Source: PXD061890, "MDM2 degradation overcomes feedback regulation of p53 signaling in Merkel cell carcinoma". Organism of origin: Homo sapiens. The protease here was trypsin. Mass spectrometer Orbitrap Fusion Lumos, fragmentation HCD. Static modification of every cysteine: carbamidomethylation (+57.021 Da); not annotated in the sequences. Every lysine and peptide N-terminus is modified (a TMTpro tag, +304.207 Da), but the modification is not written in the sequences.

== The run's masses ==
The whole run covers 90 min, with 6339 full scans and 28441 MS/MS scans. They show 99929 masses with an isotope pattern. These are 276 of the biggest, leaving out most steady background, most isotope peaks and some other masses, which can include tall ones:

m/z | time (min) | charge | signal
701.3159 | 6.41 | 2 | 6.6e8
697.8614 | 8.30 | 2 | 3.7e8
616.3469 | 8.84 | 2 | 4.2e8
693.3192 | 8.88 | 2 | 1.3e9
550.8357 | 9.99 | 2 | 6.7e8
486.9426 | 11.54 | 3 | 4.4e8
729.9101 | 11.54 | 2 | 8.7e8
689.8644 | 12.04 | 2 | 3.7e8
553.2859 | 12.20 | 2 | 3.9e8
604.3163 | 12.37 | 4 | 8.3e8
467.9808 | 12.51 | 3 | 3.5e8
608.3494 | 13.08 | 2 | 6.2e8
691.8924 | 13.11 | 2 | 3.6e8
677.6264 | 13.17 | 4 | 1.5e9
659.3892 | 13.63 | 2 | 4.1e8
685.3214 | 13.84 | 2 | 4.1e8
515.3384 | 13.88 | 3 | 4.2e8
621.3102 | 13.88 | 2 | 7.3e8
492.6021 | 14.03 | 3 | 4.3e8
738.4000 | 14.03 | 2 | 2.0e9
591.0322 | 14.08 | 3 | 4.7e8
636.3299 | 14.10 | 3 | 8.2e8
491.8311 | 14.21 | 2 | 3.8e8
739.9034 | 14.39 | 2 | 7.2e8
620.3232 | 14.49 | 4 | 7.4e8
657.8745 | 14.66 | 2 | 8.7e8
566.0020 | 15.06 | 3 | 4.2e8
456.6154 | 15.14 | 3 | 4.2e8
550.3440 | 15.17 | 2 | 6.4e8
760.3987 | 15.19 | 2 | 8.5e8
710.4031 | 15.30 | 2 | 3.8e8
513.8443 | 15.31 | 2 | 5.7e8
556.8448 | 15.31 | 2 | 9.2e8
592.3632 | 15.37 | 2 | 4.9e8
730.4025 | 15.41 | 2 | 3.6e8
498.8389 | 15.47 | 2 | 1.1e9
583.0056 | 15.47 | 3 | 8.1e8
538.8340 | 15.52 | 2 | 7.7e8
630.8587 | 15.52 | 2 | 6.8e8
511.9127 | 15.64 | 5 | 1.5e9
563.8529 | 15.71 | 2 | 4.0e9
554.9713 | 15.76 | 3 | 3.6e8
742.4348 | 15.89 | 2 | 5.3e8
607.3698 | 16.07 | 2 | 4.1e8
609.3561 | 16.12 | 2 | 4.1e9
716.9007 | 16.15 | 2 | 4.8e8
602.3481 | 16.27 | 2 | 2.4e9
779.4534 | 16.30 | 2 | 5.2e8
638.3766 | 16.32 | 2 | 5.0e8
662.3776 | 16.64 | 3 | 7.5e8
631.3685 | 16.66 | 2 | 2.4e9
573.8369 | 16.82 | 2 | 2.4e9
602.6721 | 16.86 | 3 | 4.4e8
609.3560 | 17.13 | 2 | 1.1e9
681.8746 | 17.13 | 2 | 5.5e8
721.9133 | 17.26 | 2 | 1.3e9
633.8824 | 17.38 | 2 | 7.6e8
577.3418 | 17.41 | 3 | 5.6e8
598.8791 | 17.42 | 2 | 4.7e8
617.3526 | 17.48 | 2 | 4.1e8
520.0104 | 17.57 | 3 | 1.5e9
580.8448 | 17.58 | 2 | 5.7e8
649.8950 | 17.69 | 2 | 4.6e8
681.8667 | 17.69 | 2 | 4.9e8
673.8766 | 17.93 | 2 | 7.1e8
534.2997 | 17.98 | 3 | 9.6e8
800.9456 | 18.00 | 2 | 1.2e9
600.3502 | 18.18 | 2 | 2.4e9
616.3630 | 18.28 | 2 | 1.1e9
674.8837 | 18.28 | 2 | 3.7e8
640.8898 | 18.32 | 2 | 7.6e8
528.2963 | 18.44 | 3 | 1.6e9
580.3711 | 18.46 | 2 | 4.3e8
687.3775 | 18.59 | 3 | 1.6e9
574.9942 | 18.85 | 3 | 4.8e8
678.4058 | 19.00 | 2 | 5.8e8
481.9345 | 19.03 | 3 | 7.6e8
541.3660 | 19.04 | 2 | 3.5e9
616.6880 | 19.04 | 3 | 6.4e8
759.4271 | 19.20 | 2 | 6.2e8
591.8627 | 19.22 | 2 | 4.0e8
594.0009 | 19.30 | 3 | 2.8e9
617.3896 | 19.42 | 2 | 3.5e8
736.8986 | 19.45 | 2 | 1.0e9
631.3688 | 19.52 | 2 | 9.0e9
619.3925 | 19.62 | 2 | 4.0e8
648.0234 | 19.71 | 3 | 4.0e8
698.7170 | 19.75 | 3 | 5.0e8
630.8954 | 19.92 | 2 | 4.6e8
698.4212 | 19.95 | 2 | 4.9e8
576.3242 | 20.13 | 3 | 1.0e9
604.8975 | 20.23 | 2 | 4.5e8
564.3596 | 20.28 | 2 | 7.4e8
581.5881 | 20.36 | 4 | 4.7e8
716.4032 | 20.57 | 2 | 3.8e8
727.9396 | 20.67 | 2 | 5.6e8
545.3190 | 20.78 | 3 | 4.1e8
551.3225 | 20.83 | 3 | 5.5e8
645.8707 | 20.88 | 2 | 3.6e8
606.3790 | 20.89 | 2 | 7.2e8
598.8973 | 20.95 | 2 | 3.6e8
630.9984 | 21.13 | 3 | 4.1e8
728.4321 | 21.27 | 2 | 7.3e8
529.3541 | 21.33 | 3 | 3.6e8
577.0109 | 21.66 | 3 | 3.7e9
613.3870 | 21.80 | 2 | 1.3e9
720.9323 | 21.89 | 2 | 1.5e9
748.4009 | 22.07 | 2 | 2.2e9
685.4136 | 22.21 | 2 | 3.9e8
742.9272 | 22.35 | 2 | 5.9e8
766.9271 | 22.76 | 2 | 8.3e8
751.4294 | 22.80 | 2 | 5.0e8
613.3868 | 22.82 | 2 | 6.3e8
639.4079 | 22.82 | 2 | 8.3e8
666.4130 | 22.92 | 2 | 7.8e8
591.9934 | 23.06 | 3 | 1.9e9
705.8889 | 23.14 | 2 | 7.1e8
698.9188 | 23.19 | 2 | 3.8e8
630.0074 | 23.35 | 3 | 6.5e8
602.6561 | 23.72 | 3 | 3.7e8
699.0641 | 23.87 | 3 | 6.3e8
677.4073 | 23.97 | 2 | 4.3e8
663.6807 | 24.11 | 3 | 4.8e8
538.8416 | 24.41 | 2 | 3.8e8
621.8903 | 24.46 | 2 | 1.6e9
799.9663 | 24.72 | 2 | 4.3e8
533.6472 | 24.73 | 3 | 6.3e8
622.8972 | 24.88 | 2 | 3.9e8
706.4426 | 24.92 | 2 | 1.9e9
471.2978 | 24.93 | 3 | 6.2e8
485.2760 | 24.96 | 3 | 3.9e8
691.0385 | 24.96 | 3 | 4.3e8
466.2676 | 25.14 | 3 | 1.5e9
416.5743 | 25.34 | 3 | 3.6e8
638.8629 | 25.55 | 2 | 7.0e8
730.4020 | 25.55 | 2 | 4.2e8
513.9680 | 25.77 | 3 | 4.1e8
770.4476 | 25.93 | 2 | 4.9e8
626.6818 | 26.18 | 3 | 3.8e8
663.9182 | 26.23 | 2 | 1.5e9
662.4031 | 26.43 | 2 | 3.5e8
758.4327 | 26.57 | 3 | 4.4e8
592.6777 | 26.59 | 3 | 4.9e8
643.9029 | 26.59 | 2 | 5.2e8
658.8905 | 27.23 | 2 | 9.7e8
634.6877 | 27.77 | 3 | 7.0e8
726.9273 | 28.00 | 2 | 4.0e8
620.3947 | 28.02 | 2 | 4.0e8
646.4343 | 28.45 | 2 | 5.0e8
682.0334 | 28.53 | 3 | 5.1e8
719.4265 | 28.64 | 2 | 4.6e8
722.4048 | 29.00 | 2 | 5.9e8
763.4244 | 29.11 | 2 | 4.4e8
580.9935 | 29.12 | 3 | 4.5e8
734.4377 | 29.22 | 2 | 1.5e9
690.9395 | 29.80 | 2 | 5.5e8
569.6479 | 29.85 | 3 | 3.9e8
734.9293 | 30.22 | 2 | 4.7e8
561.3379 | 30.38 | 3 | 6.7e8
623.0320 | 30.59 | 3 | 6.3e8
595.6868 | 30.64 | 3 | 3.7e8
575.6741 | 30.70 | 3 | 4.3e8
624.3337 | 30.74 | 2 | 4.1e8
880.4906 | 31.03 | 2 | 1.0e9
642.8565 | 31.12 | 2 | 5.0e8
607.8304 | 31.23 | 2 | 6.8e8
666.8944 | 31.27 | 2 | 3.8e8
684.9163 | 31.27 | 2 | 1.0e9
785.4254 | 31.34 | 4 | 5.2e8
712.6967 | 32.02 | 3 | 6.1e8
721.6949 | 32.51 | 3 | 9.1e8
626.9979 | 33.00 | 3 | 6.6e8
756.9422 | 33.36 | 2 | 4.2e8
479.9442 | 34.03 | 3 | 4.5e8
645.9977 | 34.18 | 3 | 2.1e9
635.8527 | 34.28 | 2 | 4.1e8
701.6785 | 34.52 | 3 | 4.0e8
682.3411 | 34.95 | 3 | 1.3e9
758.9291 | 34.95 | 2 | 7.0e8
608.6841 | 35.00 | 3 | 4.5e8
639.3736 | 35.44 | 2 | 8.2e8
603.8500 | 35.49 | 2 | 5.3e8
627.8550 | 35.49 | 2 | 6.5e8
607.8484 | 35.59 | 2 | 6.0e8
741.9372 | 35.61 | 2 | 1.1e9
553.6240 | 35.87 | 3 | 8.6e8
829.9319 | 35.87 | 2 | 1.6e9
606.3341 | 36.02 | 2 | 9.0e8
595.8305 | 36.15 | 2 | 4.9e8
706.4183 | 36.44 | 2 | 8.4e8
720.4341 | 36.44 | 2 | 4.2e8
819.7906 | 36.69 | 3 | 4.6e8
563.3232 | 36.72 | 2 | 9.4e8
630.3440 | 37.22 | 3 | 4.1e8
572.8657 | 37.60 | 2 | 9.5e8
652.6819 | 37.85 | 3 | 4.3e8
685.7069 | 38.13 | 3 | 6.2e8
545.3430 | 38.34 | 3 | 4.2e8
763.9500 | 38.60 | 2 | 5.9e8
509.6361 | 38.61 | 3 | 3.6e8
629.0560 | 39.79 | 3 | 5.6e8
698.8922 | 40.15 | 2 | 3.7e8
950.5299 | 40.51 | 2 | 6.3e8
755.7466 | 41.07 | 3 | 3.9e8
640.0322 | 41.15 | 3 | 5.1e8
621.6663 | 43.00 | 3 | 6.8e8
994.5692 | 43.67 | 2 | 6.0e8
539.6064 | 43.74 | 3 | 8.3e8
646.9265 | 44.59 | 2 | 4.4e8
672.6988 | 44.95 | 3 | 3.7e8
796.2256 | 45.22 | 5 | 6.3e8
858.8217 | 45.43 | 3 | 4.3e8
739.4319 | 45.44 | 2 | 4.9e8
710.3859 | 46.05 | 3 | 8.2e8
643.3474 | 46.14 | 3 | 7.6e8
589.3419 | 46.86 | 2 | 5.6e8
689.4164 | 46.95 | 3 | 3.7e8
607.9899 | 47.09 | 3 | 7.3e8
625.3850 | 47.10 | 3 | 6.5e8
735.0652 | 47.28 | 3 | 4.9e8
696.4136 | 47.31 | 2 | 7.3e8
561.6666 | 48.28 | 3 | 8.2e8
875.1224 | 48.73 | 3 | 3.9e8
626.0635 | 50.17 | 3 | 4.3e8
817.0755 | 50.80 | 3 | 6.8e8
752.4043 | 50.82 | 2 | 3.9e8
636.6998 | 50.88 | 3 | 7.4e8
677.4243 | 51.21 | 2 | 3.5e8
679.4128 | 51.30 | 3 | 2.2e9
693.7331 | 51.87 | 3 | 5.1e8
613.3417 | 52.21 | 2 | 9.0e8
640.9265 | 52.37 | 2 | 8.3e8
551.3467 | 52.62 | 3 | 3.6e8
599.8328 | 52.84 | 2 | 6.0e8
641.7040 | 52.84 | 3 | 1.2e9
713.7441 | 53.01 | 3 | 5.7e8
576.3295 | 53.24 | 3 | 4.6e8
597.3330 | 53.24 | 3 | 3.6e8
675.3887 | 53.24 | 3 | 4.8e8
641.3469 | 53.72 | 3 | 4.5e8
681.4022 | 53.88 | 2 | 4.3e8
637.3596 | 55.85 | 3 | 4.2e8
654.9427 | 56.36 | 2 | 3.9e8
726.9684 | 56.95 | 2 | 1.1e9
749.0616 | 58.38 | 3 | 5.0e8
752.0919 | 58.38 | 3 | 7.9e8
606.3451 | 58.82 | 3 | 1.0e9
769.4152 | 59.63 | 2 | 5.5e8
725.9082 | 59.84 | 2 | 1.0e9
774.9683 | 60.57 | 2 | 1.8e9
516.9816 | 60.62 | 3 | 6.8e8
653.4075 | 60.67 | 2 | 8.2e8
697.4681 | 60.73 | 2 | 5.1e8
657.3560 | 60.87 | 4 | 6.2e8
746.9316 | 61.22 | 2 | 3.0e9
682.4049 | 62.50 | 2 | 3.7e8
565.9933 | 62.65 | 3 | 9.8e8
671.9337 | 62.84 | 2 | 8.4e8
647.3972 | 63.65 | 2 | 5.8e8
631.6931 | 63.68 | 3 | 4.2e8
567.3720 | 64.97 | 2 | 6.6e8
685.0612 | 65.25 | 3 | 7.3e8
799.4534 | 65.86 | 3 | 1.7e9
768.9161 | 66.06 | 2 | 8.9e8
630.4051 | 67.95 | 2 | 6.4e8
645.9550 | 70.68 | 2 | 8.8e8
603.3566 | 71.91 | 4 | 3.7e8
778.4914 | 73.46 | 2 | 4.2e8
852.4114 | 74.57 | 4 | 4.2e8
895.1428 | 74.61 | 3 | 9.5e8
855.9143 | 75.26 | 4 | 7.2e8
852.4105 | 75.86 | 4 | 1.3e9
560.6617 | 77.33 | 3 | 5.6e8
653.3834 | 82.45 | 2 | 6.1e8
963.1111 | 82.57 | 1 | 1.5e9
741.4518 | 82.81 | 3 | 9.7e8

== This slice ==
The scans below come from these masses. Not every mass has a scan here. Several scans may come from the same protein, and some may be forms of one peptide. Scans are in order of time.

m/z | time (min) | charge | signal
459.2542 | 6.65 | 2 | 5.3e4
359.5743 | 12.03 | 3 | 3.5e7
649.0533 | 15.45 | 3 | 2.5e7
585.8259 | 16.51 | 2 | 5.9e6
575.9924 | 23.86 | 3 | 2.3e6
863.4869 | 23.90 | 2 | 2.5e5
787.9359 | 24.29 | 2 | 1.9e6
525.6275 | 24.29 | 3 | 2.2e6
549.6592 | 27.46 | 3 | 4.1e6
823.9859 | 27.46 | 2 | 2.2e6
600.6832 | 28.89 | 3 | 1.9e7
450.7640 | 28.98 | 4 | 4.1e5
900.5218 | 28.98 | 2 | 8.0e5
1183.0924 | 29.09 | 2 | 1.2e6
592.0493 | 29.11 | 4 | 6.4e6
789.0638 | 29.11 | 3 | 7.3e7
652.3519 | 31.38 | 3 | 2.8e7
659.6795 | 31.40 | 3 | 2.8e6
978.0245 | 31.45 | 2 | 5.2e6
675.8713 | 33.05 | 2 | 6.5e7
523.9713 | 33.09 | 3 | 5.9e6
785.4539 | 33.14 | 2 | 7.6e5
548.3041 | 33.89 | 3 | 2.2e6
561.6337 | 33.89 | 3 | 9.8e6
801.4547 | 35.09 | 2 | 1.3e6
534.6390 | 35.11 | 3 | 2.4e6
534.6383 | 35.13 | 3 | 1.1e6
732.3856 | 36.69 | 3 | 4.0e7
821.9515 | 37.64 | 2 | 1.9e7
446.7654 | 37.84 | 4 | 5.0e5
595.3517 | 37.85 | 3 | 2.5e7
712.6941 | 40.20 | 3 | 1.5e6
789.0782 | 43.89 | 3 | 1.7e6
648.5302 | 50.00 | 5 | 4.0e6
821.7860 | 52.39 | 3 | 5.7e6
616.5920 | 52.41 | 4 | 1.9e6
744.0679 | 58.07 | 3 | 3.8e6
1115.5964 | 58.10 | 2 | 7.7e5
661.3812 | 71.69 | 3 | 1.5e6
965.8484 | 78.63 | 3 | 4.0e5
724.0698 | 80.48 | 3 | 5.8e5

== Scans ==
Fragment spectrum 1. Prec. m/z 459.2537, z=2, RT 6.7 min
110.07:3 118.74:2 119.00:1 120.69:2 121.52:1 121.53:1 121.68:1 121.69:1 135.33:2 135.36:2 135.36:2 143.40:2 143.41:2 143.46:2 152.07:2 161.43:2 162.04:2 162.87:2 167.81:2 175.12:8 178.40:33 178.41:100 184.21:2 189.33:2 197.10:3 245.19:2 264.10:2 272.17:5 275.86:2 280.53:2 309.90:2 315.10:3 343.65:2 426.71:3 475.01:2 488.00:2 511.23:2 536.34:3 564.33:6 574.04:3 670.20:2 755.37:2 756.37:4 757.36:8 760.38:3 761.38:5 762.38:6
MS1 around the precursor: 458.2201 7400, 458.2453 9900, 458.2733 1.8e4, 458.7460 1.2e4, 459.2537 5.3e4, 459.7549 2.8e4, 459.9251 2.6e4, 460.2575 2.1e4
Peak assignments: no ion series assigned
Leading candidate: none found

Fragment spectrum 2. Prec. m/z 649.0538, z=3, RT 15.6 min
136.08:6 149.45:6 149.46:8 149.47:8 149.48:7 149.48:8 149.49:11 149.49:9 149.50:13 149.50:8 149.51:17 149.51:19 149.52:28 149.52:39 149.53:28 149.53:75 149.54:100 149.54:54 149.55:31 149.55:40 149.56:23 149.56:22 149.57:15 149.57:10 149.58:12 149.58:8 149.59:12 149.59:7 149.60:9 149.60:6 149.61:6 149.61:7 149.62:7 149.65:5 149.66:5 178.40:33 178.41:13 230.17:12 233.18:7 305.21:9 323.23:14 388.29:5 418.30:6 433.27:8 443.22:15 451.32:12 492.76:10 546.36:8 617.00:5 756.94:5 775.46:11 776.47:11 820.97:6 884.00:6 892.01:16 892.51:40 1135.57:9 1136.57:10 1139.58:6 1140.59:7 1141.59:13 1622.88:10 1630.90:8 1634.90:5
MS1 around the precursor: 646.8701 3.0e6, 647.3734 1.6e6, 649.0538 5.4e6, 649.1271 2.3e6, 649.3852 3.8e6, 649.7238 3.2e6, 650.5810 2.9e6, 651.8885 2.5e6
Peak assignments: y_1 451.32; intact tag 305.21; b_2 546.36; b_1 433.27; y_7 2+ 756.94
Leading candidate: QLEEEEKK
Match confidence: probable
Alternative assignments: n/a

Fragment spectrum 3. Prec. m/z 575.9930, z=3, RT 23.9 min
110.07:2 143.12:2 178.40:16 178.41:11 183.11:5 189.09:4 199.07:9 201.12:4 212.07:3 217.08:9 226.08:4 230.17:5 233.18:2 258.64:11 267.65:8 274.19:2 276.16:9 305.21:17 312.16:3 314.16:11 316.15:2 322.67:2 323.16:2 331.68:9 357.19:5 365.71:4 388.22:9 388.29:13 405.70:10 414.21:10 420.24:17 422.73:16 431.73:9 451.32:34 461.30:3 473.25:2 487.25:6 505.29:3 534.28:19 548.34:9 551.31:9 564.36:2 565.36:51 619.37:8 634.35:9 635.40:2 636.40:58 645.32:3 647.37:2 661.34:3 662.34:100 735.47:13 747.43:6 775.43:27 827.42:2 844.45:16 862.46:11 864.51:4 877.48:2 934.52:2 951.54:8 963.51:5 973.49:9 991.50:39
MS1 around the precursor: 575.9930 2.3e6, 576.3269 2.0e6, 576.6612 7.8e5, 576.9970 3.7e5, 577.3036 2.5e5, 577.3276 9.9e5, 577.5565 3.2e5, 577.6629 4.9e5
Peak assignments: b_3 662.34; y_3 636.40; y_2 565.36; b_6 991.50; y_1 451.32; b_4 775.43; b_2 534.28; b_1 420.24; intact tag 305.21; b_5-H2O 844.45; y_4 735.47; b_5 862.46; b_6-H2O 973.49; internal-SE-H2O 199.07; y_2-NH3 548.34; a_3 634.35; internal-SE 217.08; y_3-NH3 619.37; y_6 951.54; a_4 747.43; internal-LS-H2O 183.11; a_6 963.51; y_5 864.51; internal-LS 201.12; internal-SE-CO 189.09; b_3-NH3 645.32; y_6-NH3 934.52; internal-SEV 316.15
Leading candidate: DNQLSEVANK
Match confidence: secure
Alternative assignments: n/a

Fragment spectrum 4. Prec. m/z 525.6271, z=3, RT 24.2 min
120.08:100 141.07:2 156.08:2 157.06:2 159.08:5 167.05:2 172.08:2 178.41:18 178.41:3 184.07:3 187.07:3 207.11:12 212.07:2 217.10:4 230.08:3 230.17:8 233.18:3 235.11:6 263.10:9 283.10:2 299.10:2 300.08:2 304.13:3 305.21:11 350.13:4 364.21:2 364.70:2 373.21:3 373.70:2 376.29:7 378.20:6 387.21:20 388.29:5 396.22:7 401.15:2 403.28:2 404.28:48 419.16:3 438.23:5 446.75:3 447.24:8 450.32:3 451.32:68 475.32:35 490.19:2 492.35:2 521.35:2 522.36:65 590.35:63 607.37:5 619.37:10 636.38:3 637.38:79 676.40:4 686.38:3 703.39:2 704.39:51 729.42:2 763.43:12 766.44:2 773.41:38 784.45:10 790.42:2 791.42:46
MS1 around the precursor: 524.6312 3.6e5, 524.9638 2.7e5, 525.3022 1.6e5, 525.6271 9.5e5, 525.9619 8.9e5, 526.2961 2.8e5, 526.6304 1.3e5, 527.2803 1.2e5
Peak assignments: immonium F 120.08; y_3 637.38; y_1 451.32; y_2 522.36; b_3 590.35; b_4 704.39; b_1 404.28; b_5 791.42; b_5-H2O 773.41; b_2 475.32; a_5 763.43; internal-SF-CO 207.11; intact tag 305.21; y_3-H2O 619.37; y_4 784.45; internal-FD 263.10; a_1 376.29; internal-SF 235.11; internal-AD-CO 159.08; a_4 676.40; internal-SF-H2O 217.10; internal-SFD 350.13; internal-DN 230.08; internal-AD 187.07; b_4-H2O 686.38; y_4-H2O 766.44
Leading candidate: VADNSFDAK
Match confidence: secure
Alternative assignments: n/a

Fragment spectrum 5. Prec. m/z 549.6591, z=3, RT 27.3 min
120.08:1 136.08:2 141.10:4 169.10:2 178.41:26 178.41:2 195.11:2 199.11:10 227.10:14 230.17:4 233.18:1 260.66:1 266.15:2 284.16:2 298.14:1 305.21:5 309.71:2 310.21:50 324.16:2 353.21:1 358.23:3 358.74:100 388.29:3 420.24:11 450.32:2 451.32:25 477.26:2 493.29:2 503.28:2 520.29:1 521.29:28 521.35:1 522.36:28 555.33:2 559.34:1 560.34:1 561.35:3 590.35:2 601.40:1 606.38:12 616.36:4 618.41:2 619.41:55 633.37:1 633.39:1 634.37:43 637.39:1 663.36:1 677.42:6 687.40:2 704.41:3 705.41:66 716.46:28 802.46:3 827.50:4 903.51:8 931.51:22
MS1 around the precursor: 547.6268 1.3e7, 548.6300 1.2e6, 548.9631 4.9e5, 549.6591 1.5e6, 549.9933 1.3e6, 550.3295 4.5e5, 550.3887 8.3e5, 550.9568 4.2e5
Peak assignments: y_4 2+ 358.74; b_4 705.41; y_3 619.41; y_3 2+ 310.21; b_3 634.37; b_2 521.29; y_2 522.36; y_4 716.46; y_1 451.32; b_6 931.51; internal-PE 227.10; a_3 606.38; b_1 420.24; internal-PE-CO 199.11; a_6 903.51; a_4 677.42; intact tag 305.21; b_3-H2O 616.36; y_5-H2O 827.50; internal-AP-CO 141.10; b_5 802.46; b_2-H2O 503.28; a_2 493.29; internal-AP 169.10; y_8-NH3 2+ 555.33; b_4-H2O 687.40; internal-PPA 266.15; internal-PP 195.11; internal-PEP 324.16; internal-APE 298.14; y_3-H2O 601.40
Leading candidate: DTIAPEPPAK
Match confidence: secure
Alternative assignments: n/a

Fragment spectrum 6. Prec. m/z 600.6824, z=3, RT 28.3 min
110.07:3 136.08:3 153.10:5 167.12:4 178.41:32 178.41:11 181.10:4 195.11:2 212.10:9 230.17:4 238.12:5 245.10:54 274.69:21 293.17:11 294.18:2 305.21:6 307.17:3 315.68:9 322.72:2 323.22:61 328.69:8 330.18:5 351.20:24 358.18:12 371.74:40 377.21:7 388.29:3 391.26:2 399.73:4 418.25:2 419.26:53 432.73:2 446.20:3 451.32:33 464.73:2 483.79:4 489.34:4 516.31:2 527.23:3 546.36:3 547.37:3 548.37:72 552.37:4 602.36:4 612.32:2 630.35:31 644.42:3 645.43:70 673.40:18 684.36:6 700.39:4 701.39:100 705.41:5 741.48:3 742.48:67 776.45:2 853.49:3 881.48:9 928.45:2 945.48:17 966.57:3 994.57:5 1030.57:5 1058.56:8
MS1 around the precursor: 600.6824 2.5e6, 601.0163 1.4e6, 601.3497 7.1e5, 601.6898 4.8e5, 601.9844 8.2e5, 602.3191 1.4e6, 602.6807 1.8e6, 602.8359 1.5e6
Peak assignments: b_4 701.39; y_2 548.37; y_3 645.43; y_4 742.48; y_3 2+ 323.22; internal-PM(ox) 245.10; b_1 419.26; y_4 2+ 371.74; y_1 451.32; b_3 630.35; y_2 2+ 274.69; a_4 673.40; b_6 945.48; internal-PM(ox)L 358.18; internal-PN 212.10; b_6-CH4SO 881.48; b_7 1058.56; b_4-NH3 684.36; intact tag 305.21; a_7 1030.57; b_7-CH4SO 994.57; a_3 602.36; internal-PP-CO 167.12; internal-PNAPM(ox) 527.23; internal-PP 195.11; a_1 391.26; b_2 516.31; b_6-NH3 928.45
Leading candidate: NPNAPM(ox)LPPPK
Match confidence: secure
Alternative assignments: n/a

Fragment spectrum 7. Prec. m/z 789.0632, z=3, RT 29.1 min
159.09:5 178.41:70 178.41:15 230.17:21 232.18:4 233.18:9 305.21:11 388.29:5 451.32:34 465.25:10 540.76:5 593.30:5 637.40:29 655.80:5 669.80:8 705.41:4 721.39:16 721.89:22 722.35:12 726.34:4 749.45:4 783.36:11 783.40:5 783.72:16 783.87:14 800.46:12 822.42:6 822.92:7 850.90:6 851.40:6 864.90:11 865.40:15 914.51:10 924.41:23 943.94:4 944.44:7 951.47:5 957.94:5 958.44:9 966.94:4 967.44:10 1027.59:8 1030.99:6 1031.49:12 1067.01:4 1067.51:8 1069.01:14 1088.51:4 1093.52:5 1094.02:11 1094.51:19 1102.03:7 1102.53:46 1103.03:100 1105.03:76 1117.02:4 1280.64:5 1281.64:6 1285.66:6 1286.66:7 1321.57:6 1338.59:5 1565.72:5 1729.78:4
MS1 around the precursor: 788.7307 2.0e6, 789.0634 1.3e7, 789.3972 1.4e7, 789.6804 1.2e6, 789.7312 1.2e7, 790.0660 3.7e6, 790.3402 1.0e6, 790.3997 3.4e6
Peak assignments: y_1 451.32; y_2 637.40; b_5 924.41; y_8 2+ iso1 721.89; y_8 2+ 721.39; b_11 2+ iso1 865.40; b_10 2+ iso1 783.87; y_3 800.46; b_3 722.35; b_10 2+ 783.36; b_11 2+ 864.90; intact tag 305.21; b_1 465.25; y_4 914.51; b_12 2+ iso1 958.44; b_8 2+ 669.80; y_5 1027.59; y_10 2+ iso1 822.92; y_10 2+ 822.42; b_8-NH3 1321.57; immonium W 159.09; b_6 2+ 540.76; b_10 1565.72; b_12 2+ 957.94; b_2 593.30; b_8 1338.59; b_9 2+ 726.34
Leading candidate: CQESDREELNYWK
Match confidence: secure
Alternative assignments: n/a

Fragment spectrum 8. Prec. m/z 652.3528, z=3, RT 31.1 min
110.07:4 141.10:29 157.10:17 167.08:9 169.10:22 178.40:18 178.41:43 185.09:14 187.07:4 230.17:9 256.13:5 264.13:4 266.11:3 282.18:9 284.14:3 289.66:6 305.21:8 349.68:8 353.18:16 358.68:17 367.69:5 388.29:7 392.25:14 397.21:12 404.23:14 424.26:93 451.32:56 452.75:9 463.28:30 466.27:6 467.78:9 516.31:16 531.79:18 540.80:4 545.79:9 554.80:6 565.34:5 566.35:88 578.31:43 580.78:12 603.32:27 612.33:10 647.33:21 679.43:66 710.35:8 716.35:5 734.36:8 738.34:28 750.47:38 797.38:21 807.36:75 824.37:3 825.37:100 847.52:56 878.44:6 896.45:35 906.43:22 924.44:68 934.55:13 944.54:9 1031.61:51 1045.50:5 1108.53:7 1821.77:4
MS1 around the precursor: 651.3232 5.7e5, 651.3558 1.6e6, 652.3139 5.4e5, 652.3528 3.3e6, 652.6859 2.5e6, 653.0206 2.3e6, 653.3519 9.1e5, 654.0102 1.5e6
Peak assignments: b_5 825.37; y_5 2+ 424.26; y_2 566.35; b_5-H2O 807.36; b_6 924.44; y_3 679.43; y_1 451.32; y_5 847.52; y_7 1031.61; b_3 578.31; y_4 750.47; a_6 896.45; b_2 463.28; internal-PA-CO 141.10; b_4 738.34; b_6-H2O 906.43; internal-PA 169.10; a_5 797.38; internal-PS-CO 157.10; y_7 2+ 516.31; internal-PSPA 353.18; internal-PS 185.09; b_1 392.25; y_6 934.55; internal-PALD 397.21; internal-PS-H2O 167.08; internal-PAL 282.18; y_6 2+ 467.78; a_4 710.35; intact tag 305.21; b_8 1108.53; internal-PSPAL 466.27; internal-SPA 256.13; internal-AD 187.07
Leading candidate: SADCSVPSPALDK
Match confidence: secure
Alternative assignments: n/a

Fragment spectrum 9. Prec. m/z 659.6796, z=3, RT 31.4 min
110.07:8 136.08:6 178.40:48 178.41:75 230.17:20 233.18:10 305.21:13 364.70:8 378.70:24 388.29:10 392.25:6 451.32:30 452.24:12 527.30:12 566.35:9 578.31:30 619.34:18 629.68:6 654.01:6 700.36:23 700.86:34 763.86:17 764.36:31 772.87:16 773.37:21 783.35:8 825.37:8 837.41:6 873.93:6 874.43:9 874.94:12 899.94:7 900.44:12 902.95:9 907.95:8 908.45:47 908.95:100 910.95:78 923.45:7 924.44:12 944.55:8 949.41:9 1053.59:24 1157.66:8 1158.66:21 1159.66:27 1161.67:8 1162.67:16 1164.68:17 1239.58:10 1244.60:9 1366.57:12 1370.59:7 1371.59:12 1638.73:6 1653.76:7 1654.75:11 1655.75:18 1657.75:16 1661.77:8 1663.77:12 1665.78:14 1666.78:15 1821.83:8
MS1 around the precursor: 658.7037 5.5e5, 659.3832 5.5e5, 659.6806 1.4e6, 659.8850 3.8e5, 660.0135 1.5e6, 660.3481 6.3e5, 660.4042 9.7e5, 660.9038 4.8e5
Peak assignments: y_10 2+ iso1 700.86; b_3 578.31; y_1 451.32; y_7 1053.59; y_10 2+ 700.36; intact tag 305.21; b_6 924.44; y_7 2+ 527.30; b_5 825.37; b_1 392.25; prec-NH3 3+ 654.01
Leading candidate: SADCSVPSPALDK + a sodium ion in place of a proton (+21.982 Da) (site open)
Match confidence: uncertain
Alternative assignments: n/a

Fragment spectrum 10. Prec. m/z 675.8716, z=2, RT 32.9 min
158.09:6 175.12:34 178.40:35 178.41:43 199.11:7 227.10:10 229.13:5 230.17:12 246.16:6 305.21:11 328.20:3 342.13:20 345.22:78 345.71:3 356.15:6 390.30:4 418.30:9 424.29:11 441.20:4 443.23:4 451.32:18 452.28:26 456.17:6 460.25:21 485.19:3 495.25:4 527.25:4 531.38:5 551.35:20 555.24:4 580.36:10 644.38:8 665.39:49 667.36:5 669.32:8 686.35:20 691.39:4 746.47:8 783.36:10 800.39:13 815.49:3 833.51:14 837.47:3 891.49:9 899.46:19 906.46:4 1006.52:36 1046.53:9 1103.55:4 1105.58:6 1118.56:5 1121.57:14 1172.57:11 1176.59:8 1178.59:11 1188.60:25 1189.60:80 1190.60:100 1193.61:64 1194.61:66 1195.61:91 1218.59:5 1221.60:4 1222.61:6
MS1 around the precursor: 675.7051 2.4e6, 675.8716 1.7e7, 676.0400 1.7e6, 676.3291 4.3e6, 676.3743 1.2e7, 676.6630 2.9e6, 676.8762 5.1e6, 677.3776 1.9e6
Peak assignments: y_3 345.22; b_3 665.39; b_6 1006.52; y_1 175.12; b_1 452.28; y_4 460.25; b_2 551.35; y_6 686.35; internal-PED 342.13; y_8 899.46; y_7 800.39; a_1 424.29; intact tag 305.21; y_7-NH3 783.36; b_5 891.49; y_6-NH3 669.32; y_1-NH3 158.09; y_2 246.16; b_7 1105.58; internal-NPED 456.17; y_2-NH3 229.13; prec-NH3 2+ 667.36; internal-PEDV 441.20; y_4-NH3 443.23; y_3-NH3 328.20
Leading candidate: FVNPEDVAR
Match confidence: secure
Alternative assignments: n/a

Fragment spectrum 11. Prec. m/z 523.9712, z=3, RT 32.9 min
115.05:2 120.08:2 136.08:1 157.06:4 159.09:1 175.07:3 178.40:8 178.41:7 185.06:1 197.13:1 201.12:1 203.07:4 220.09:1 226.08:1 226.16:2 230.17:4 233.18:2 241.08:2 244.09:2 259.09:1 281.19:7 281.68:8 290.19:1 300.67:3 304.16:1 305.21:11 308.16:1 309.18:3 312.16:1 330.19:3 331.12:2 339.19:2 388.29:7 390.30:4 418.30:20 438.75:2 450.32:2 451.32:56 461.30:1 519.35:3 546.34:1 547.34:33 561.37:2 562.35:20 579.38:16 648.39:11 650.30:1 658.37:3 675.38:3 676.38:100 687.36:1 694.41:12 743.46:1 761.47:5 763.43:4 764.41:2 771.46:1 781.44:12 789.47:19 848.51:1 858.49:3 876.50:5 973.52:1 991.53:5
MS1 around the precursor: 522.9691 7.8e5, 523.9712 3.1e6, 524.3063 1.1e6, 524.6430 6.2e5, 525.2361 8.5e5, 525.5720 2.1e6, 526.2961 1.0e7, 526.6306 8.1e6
Peak assignments: b_3 676.38; y_1 451.32; b_2 547.34; b_1 418.30; y_2-NH3 562.35; b_4 789.47; y_2 579.38; y_3 694.41; y_4 781.44; intact tag 305.21; a_3 648.39; y_2-NH3 2+ 281.68; b_5 876.50; b_6 991.53; a_4 761.47; a_1 390.30; internal-SD 203.07; y_4-H2O 763.43; b_5-H2O 858.49; internal-SD-CO 175.07; b_3-H2O 658.37; a_2 519.35; y_3-NH3 2+ 339.19; internal-EE-H2O 241.08; y_4-NH3 764.41; internal-DQ 244.09; y_2-H2O 561.37; y_1 2+ 226.16; internal-SDQ 331.12; b_4-H2O 771.46; internal-SD-H2O 185.06; y_2 2+ 290.19; internal-EE 259.09; internal-LS 201.12; a_5 848.51; b_6-H2O 973.52
Leading candidate: LEELSDQK
Match confidence: secure
Alternative assignments: n/a

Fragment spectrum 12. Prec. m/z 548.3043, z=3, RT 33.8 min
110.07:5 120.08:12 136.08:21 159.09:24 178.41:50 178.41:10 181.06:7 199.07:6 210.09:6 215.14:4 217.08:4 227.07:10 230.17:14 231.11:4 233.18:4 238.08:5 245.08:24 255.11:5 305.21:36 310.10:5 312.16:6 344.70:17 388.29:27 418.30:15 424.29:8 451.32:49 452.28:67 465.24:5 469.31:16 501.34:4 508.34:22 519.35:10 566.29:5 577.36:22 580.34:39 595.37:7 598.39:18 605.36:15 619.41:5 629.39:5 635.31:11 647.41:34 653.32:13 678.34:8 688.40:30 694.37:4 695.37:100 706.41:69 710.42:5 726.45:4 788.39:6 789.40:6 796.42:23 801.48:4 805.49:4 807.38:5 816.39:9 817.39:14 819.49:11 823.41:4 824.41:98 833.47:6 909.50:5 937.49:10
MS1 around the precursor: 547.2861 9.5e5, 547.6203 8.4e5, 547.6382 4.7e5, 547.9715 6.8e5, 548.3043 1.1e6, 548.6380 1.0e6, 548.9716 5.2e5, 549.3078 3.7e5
Peak assignments: b_3 695.37; b_4 824.41; y_4 706.41; b_1 452.28; y_1 451.32; b_2 580.34; intact tag 305.21; y_4-H2O 688.40; internal-DE 245.08; a_4 796.42; y_3-H2O 577.36; y_2 508.34; y_4-H2O 2+ 344.70; immonium F 120.08; y_5 819.49; b_5 937.49; internal-DE-H2O 227.07; a_1 424.29; b_3-NH3 678.34; internal-E(-h2o)S-H2O 181.06; y_3 595.37; internal-E(-h2o)S 199.07; internal-LE(-h2o)S 312.16; a_5 909.50; b_4-NH3 807.38; internal-DE-CO 217.08; y_5-H2O 801.48
Leading candidate: FQDELE(-h2o)SGK
Match confidence: uncertain
Alternative assignments: FQDELES(-h2o)GK (uncertain)
The fragments leave the site open.

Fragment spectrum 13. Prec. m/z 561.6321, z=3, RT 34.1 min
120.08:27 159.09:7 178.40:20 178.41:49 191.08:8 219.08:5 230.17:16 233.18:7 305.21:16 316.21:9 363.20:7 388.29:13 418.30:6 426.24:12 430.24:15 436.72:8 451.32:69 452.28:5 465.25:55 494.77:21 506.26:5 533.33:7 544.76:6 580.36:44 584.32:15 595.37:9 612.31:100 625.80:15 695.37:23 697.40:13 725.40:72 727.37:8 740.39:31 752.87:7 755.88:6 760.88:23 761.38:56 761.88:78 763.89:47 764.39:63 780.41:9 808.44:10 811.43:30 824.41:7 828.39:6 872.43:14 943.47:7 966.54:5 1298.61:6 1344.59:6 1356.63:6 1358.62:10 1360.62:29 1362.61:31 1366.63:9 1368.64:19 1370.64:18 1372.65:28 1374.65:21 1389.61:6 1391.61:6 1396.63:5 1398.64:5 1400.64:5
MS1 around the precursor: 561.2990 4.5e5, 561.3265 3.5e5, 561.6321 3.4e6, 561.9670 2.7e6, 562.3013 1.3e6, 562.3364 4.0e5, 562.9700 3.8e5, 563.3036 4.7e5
Peak assignments: no ion series assigned
Leading candidate: not identified

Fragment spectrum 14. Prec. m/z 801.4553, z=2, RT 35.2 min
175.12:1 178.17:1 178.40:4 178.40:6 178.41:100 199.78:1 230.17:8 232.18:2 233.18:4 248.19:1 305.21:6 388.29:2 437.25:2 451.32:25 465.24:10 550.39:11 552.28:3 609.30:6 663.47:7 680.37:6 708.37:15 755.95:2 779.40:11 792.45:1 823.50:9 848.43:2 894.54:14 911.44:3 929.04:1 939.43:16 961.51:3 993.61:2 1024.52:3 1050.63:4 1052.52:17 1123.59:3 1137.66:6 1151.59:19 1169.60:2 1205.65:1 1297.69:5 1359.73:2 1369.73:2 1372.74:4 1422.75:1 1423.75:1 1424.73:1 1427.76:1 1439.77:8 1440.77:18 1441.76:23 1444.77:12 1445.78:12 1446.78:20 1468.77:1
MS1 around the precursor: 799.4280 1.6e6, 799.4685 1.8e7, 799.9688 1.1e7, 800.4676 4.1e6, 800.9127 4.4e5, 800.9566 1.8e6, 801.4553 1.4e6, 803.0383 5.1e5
Peak assignments: y_1 451.32; b_8 1151.59; b_7 1052.52; b_6 939.43; b_4 708.37; y_5 894.54; b_5 779.40; y_2 550.39; b_1 465.24; y_4 823.50; y_3 663.47; y_8 1137.66; intact tag 305.21; b_3 609.30; a_4 680.37; y_7 1050.63; b_2 552.28; a_7 1024.52; a_6 911.44; a_8 1123.59; a_1 437.25; y_6 993.61; prec-H2O 2+ 792.45
Leading candidate: CSGVACLVK
Match confidence: secure
Alternative assignments: n/a

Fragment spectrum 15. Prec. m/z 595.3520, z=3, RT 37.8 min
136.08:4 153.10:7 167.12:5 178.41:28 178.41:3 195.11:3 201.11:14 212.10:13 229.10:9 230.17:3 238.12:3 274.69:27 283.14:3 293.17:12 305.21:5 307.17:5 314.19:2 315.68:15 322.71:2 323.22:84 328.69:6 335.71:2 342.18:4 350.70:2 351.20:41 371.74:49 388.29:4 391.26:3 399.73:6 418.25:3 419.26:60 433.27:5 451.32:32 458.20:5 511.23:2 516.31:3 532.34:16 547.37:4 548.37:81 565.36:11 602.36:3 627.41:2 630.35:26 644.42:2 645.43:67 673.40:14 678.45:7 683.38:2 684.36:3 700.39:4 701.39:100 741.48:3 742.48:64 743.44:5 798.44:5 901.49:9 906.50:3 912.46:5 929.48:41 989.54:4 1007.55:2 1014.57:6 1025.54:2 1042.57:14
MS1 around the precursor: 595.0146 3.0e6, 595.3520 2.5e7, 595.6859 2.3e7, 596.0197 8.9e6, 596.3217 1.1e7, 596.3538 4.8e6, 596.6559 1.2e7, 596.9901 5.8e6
Relative to scan 6, the neutral mass is about 15.99 Da lighter. Recurring here: scan 6's b_4, y_1, y_2, y_2 2+, y_3, y_3 2+, y_4 and y_4 2+. Moved by the same mass: that scan's b_6 to 929.48, b_7 to 1042.57.
Peak assignments: b_4 701.39; y_3 2+ 323.22; y_2 548.37; y_3 645.43; y_4 742.48; b_1 419.26; y_4 2+ 371.74; b_6 929.48; y_1 451.32; y_2 2+ 274.69; b_3 630.35; internal-PM-CO 201.11; a_4 673.40; b_7 1042.57; internal-PN 212.10; a_6 901.49; internal-PM 229.10; a_7 1014.57; b_6-NH3 912.46; intact tag 305.21; b_5 798.44; internal-PP-CO 167.12; internal-PML 342.18; b_4-NH3 684.36; internal-PNA 283.14; internal-PP 195.11; a_3 602.36; a_1 391.26; b_2 516.31; b_7-NH3 1025.54; internal-PNAPM 511.23; b_4-H2O 683.38; y_3-H2O 627.41
Leading candidate: NPNAPMLPPPK
Match confidence: secure
Alternative assignments: n/a

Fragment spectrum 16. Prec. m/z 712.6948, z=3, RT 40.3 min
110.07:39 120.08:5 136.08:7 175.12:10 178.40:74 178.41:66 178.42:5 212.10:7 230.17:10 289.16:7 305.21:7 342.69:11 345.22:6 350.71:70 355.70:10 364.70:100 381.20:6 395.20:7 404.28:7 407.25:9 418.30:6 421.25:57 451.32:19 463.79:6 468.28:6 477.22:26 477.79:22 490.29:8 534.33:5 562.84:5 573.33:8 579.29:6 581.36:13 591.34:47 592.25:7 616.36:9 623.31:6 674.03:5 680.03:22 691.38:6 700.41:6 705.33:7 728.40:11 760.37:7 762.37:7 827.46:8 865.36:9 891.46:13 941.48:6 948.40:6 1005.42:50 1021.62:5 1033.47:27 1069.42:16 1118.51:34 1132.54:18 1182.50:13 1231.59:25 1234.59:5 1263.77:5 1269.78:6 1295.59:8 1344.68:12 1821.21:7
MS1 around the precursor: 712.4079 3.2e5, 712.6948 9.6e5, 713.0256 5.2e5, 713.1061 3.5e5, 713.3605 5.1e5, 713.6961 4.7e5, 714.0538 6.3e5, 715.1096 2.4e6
Peak assignments: b_4 2+ 364.70; b_5 2+ 421.25; y_9-CH4SO 1005.42; b_3 591.34; immonium H 110.07; y_10-CH4SO 1118.51; y_4 477.22; y_11-CH4SO 1231.59; b_6 2+ 477.79; y_9 1069.42; y_10 1182.50; y_12-CH4SO 1344.68; b_4 728.40; b_4-H2O 2+ 355.70; y_1 175.12; y_7 865.36; b_2 490.29; y_11 1295.59; b_3-H2O 573.33; intact tag 305.21; y_6 705.33; y_5 592.25; a_4 700.41; y_8-CH4SO 948.40; b_7 2+ 534.33; b_8 2+ 562.84
Leading candidate: ANTHLLLGM(ox)CLDACAR
Match confidence: secure
Alternative assignments: n/a

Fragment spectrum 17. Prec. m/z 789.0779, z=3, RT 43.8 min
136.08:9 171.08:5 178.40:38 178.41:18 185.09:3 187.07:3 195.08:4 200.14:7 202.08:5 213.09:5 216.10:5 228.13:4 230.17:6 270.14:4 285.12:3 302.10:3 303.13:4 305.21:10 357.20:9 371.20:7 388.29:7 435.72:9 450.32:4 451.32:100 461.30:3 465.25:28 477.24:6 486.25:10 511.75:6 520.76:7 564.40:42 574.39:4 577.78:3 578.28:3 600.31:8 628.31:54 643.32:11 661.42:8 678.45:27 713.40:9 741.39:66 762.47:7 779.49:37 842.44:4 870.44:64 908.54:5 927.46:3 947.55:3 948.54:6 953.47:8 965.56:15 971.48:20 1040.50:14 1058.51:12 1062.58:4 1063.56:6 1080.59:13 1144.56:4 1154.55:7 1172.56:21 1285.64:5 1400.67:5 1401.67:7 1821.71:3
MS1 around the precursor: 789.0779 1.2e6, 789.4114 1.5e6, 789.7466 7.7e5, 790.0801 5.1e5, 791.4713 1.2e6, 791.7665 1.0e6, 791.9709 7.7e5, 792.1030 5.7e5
Peak assignments: y_1 451.32; b_3 741.39; b_4 870.44; b_2 628.31; y_2 564.40; y_4 779.49; b_1 465.25; y_3 678.45; b_7 1172.56; b_5 971.48; y_6 965.56; b_6-H2O 1040.50; y_7 1080.59; b_6 1058.51; intact tag 305.21; immonium Y 136.08; a_3 713.40; b_5-H2O 953.47; y_3-NH3 661.42; a_2 600.31; y_4-NH3 762.47; b_7-H2O 1154.55; internal-NL-CO 200.14; b_9 iso1 1401.67; y_7-NH3 1063.56; y_6-NH3 948.54; internal-SN 202.08; b_9 1400.67; b_8 1285.64; internal-TN 216.10; y_5 908.54; internal-NL 228.13; a_4 842.44; y_7-H2O 1062.58; internal-TSN 303.13; a_7 1144.56; internal-TSN-H2O 285.12; internal-DGE 302.10; y_6-H2O 947.55; internal-GE 187.07
Leading candidate: CYIETSNLDGETNLK
Match confidence: secure
Alternative assignments: n/a

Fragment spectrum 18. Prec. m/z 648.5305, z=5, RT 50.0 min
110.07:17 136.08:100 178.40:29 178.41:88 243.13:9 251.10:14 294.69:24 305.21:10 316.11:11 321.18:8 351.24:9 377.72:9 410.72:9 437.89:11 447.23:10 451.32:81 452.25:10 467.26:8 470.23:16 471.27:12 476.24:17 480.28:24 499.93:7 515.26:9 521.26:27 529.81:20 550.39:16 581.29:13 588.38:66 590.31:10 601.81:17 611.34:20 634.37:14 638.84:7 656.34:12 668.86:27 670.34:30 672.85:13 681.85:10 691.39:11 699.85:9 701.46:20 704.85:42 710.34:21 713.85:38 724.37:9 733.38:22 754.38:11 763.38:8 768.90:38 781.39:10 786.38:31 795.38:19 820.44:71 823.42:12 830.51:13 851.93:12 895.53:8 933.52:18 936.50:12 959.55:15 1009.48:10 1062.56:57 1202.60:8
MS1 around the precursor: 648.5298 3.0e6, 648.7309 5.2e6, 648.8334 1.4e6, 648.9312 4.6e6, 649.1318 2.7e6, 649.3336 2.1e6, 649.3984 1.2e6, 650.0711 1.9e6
Peak assignments: immonium Y 136.08; y_1 451.32; y_2 588.38; b_9-H2O 2+ 704.85; b_9 2+ 713.85; y_10 2+ 768.90; b_10-H2O 2+ 786.38; b_8 2+ 670.34; y_8 2+ 668.86; y_2 2+ 294.69; y_5 2+ 480.28; y_9 2+ 733.38; b_3 710.34; y_3 701.46; y_6 2+ 529.81; y_7 2+ 611.34; b_10 2+ 795.38; b_7 2+ 601.81; b_9 3+ 476.24; immonium H 110.07; y_5 959.55; internal-SY 251.10; b_2 581.29; y_4 830.51; b_4 823.42; y_5-H2O 2+ 471.27; b_5 936.50; b_11 2+ 851.93; internal-AED 316.11; b_14 2+ 1009.48; intact tag 305.21; b_1 452.25; b_8 3+ 447.23; y_9-H2O 2+ 724.37; y_3 2+ 351.24; internal-EI 243.13; b_7 1202.60
Leading candidate: M(ox)EEILHEHSYIAEDYVEELHK
Match confidence: secure
Alternative assignments: n/a

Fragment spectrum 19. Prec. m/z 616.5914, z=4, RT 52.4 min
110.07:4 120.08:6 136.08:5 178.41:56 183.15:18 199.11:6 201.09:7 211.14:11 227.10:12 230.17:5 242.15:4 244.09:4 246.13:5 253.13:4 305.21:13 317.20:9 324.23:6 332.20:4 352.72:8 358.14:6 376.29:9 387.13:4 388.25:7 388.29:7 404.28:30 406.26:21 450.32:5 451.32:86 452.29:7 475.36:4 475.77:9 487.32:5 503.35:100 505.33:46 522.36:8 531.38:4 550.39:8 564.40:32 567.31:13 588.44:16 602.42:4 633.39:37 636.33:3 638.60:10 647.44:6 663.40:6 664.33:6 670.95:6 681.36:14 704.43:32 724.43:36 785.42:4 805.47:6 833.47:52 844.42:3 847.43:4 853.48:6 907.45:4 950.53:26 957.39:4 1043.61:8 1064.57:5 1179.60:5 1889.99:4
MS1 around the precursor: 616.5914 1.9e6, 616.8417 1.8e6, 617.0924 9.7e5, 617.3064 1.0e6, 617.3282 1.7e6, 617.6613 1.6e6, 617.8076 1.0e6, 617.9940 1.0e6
Peak assignments: y_1 451.32; b_5 833.47; b_2 505.33; b_3 633.39; y_3 724.43; b_4 704.43; y_2 564.40; y_5 950.53; b_1 406.26; internal-PL-CO 183.15; internal-PLIQDN 681.36; internal-PLIQD 567.31; intact tag 305.21; internal-EP 227.10; internal-PL 211.14; y_5 2+ 475.77; b_7 1043.61; internal-AE 201.09; internal-PLIQ 452.29; internal-EP-CO 199.11; internal-PLI 324.23; a_5 805.47; internal-QDN 358.14; y_4 853.48; y_7 1179.60; b_2-H2O 487.32; y_6 1064.57; internal-PEC 387.13; internal-IQ 242.15; internal-QD 244.09
Leading candidate: TVQAEPLIQDNPECLK
Match confidence: secure
Alternative assignments: n/a

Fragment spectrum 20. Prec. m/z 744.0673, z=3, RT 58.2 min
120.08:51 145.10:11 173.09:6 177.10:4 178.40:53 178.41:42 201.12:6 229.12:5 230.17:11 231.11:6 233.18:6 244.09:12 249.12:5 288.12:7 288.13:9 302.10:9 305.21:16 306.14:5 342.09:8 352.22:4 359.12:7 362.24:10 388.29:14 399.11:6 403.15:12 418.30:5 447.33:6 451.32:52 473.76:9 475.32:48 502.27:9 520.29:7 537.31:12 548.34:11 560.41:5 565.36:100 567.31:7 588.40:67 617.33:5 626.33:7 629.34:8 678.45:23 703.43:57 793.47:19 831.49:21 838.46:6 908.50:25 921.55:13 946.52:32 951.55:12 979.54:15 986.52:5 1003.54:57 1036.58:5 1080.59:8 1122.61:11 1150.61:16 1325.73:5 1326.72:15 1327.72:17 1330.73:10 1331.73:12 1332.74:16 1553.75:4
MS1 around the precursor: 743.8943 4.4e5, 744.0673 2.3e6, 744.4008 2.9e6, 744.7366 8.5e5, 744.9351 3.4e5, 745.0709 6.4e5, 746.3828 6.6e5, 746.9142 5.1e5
Peak assignments: y_2 565.36; b_3 588.40; b_7 1003.54; b_4 703.43; y_1 451.32; immonium F 120.08; b_2 475.32; b_6 946.52; y_5 908.50; y_3 678.45; b_5 831.49; y_4 793.47; b_8 1150.61; intact tag 305.21; y_6 979.54; internal-DQ 244.09; internal-TADD 403.15; internal-TA-CO 145.10; y_2-NH3 548.34; a_8 1122.61; b_1 362.24; internal-GFT-H2O 288.13; internal-ADD 302.10; y_7 1080.59; internal-TAD 288.12; internal-DQN(deam) 359.12; internal-FT-H2O 231.11; internal-TA 173.09; a_2 447.33; internal-LD-CO 201.12; internal-FT 249.12; b_7-NH3 986.52; internal-LD 229.12; internal-GFT 306.14; a_3 560.41
Leading candidate: GLLDQN(deam)GFTADDINK
Match confidence: secure
Alternative assignments: n/a

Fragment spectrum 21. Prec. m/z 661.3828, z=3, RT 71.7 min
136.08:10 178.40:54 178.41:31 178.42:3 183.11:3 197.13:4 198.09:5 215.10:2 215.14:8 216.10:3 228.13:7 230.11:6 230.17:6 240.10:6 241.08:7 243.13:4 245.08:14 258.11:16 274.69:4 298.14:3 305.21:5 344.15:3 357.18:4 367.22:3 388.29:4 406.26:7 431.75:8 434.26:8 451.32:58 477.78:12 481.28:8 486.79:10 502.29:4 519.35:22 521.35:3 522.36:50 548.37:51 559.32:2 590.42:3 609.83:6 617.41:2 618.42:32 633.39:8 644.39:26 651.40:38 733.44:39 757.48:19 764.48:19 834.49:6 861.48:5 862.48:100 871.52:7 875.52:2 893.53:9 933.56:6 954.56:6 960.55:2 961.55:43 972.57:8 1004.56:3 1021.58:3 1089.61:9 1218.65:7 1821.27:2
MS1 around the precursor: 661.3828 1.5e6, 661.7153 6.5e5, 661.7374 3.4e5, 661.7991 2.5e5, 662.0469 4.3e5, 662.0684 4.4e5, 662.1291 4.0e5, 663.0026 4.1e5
Peak assignments: b_5 862.48; y_1 451.32; y_2 522.36; b_6 961.55; b_4 733.44; y_3 651.40; b_3 618.42; b_2 519.35; y_4 764.48; internal-QE 258.11; internal-DE 245.08; b_7 1089.61; y_5 893.53; y_3-H2O 633.39; internal-EL-CO 215.14; b_1 406.26; b_8 1218.65; internal-VQ 228.13; a_5 834.49; a_6 933.56; internal-QE-H2O 240.10; internal-QE-CO 230.11; intact tag 305.21; y_6-H2O 2+ 502.29; internal-EVQ 357.18; internal-EL 243.13; y_6-NH3 1004.56; y_6 1021.58; internal-VDE 344.15; a_3 590.42; internal-VD 215.10; y_5-H2O 875.52
Leading candidate: TLVDEVQELEAK
Match confidence: secure
Alternative assignments: n/a
Looks chimeric with: EPLINTYISVPK (3+, m/z 661.40): y_2 548.37; b_3 644.39; b_4 757.48; b_5 871.52; b_6 972.57

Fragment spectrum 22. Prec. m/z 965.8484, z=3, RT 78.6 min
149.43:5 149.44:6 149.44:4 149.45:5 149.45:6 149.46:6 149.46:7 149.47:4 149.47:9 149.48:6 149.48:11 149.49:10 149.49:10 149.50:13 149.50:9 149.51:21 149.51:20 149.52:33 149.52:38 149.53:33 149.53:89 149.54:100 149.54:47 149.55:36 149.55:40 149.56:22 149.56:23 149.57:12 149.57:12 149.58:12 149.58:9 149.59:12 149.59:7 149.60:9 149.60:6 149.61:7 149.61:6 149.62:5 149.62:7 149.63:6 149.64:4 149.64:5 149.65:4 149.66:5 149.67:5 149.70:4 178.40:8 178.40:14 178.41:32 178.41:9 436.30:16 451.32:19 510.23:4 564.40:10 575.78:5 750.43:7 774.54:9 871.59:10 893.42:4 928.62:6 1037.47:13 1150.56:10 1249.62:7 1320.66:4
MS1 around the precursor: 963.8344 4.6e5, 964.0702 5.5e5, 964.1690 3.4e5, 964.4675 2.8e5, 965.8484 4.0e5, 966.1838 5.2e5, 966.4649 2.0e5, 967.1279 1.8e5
Peak assignments: y_1 451.32; y_5 2+ 436.30; b_7 1037.47; b_8 1150.56; y_2 564.40; y_5 871.59; y_4 774.54; b_9 1249.62; y_6 928.62; b_5 893.42; b_10 1320.66
Leading candidate: QESDESGIVAEFQENGPPLLK
Match confidence: probable
Alternative assignments: n/a

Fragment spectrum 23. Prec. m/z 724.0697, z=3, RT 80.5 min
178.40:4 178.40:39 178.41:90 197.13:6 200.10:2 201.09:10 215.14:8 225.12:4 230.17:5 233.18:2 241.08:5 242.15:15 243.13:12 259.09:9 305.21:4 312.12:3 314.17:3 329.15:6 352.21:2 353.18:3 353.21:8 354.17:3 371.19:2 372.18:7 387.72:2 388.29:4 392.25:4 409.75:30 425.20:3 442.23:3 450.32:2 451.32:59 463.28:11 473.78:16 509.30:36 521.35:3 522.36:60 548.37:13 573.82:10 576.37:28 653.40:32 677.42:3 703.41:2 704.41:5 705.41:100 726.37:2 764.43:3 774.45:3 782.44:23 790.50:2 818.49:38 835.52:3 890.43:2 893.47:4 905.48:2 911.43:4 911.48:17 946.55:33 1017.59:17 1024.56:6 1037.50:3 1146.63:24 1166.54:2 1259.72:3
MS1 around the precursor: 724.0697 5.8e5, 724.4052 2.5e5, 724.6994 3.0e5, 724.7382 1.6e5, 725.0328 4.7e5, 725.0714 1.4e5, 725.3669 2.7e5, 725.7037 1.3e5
Peak assignments: b_4 705.41; y_2 522.36; y_1 451.32; b_5 818.49; b_6 946.55; y_3 653.40; b_3 576.37; b_8 1146.63; y_4 782.44; y_5 911.48; b_7 1017.59; internal-LQ 242.15; a_3 548.37; internal-IE 243.13; b_2 463.28; internal-AE 201.09; internal-EE 259.09; internal-IE-CO 215.14; internal-ELE 372.18; internal-QAE 329.15; y_6 1024.56; internal-EE-H2O 241.08; intact tag 305.21; y_5-H2O 893.47; internal-IE-H2O 225.12; b_1 392.25; b_9 1259.72; internal-AIE 314.17; internal-ELQA 442.23; internal-ELQ-H2O 353.18; a_4 677.42; y_4-H2O 764.43; internal-ELE-H2O 354.17; internal-ELQ 371.19; internal-QA 200.10; a_5 790.50
Leading candidate: SAIELQAELEEMAK
Match confidence: secure
Alternative assignments: n/a

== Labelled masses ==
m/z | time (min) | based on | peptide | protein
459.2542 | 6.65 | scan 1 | unlabelled | -
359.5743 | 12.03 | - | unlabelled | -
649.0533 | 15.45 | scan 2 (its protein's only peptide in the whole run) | QLEEEEKK | MPHOSPH6 (rests on one peptide)
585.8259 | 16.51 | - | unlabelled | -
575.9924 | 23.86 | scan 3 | DNQLSEVANK | NOLC1
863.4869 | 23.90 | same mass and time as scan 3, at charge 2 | DNQLSEVANK | NOLC1
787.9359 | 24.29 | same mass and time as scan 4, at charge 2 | VADNSFDAK | NOLC1
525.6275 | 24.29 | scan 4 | VADNSFDAK | NOLC1
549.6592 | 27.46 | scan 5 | DTIAPEPPAK | CBFA2T2
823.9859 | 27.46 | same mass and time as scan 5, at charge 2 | DTIAPEPPAK | CBFA2T2
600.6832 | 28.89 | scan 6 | NPNAPM(ox)LPPPK | U2SURP
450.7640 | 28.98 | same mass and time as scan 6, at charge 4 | NPNAPM(ox)LPPPK | U2SURP
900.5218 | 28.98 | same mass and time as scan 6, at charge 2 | NPNAPM(ox)LPPPK | U2SURP
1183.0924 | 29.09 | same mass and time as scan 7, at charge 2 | CQESDREELNYWK | CBFA2T2
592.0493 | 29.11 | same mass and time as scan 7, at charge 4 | CQESDREELNYWK | CBFA2T2
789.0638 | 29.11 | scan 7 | CQESDREELNYWK | CBFA2T2
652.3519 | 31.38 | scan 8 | SADCSVPSPALDK | CBFA2T2
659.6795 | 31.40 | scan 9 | SADCSVPSPALDK with a sodium ion in place of a proton (+21.982 Da) (unlocalised) (only a guess) | CBFA2T2, if the peptide is right
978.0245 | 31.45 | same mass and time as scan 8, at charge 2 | SADCSVPSPALDK | CBFA2T2
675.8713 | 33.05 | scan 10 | FVNPEDVAR | HSPA14
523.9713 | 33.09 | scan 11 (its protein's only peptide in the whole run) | LEELSDQK | ITPR3 (rests on one peptide)
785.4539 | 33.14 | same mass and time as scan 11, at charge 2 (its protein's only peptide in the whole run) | LEELSDQK | ITPR3 (rests on one peptide)
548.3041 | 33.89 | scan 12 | FQDELE(-h2o)SGK (site uncertain) | U2SURP
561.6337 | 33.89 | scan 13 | unlabelled | -
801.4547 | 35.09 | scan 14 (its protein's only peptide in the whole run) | CSGVACLVK | WASL (rests on one peptide)
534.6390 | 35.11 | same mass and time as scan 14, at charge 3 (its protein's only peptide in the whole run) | CSGVACLVK | WASL (rests on one peptide)
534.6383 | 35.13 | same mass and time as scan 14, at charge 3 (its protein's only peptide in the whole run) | CSGVACLVK | WASL (rests on one peptide)
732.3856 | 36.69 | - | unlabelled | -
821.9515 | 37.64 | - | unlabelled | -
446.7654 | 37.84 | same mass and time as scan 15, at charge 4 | NPNAPMLPPPK | U2SURP
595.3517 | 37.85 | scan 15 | NPNAPMLPPPK | U2SURP
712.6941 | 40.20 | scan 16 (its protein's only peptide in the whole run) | ANTHLLLGM(ox)CLDACAR | TTC19 (rests on one peptide)
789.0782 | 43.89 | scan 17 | CYIETSNLDGETNLK | ATP8A1
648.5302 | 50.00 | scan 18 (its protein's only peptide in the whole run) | M(ox)EEILHEHSYIAEDYVEELHK | ACTR5 (rests on one peptide)
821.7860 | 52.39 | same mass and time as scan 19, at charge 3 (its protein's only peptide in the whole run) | TVQAEPLIQDNPECLK | KLHL7 (rests on one peptide)
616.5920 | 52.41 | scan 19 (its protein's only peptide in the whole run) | TVQAEPLIQDNPECLK | KLHL7 (rests on one peptide)
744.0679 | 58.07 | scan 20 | GLLDQN(deam)GFTADDINK | HSPA14
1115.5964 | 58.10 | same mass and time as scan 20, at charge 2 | GLLDQN(deam)GFTADDINK | HSPA14
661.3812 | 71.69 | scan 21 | TLVDEVQELEAK | ATP8A1
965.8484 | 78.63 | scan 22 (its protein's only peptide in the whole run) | QESDESGIVAEFQENGPPLLK | MYB (rests on one peptide)
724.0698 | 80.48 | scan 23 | SAIELQAELEEMAK | PEX5

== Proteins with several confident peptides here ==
- Scans 3 and 4: 2 peptides of Nucleolar and coiled-body phosphoprotein 1 (NOLC1, Q14978). These scans cover residues 24-33 and 639-647 of its 699 residues.
- Scans 5, 7 and 8: 3 peptides of Protein CBFA2T2 (CBFA2T2, O43439). These scans cover residues 249-258, 375-387 and 570-582 of its 604 residues. Scan 9 may belong here too.
- Scans 6, 12 and 15: 2 peptides of U2 snRNP-associated SURP motif-containing protein (U2SURP, O15042). These scans cover residues 393-403 and 854-862 of its 1029 residues.
- Scans 10 and 20: 2 peptides of Heat shock 70 kDa protein 14 (HSPA14, Q0VDF9). These scans cover residues 110-118 and 317-331 of its 509 residues.
- Scans 17 and 21: 2 peptides of Phospholipid-transporting ATPase IA (ATP8A1, Q9Y2Q0). These scans cover residues 181-195 and 1079-1090 of its 1164 residues.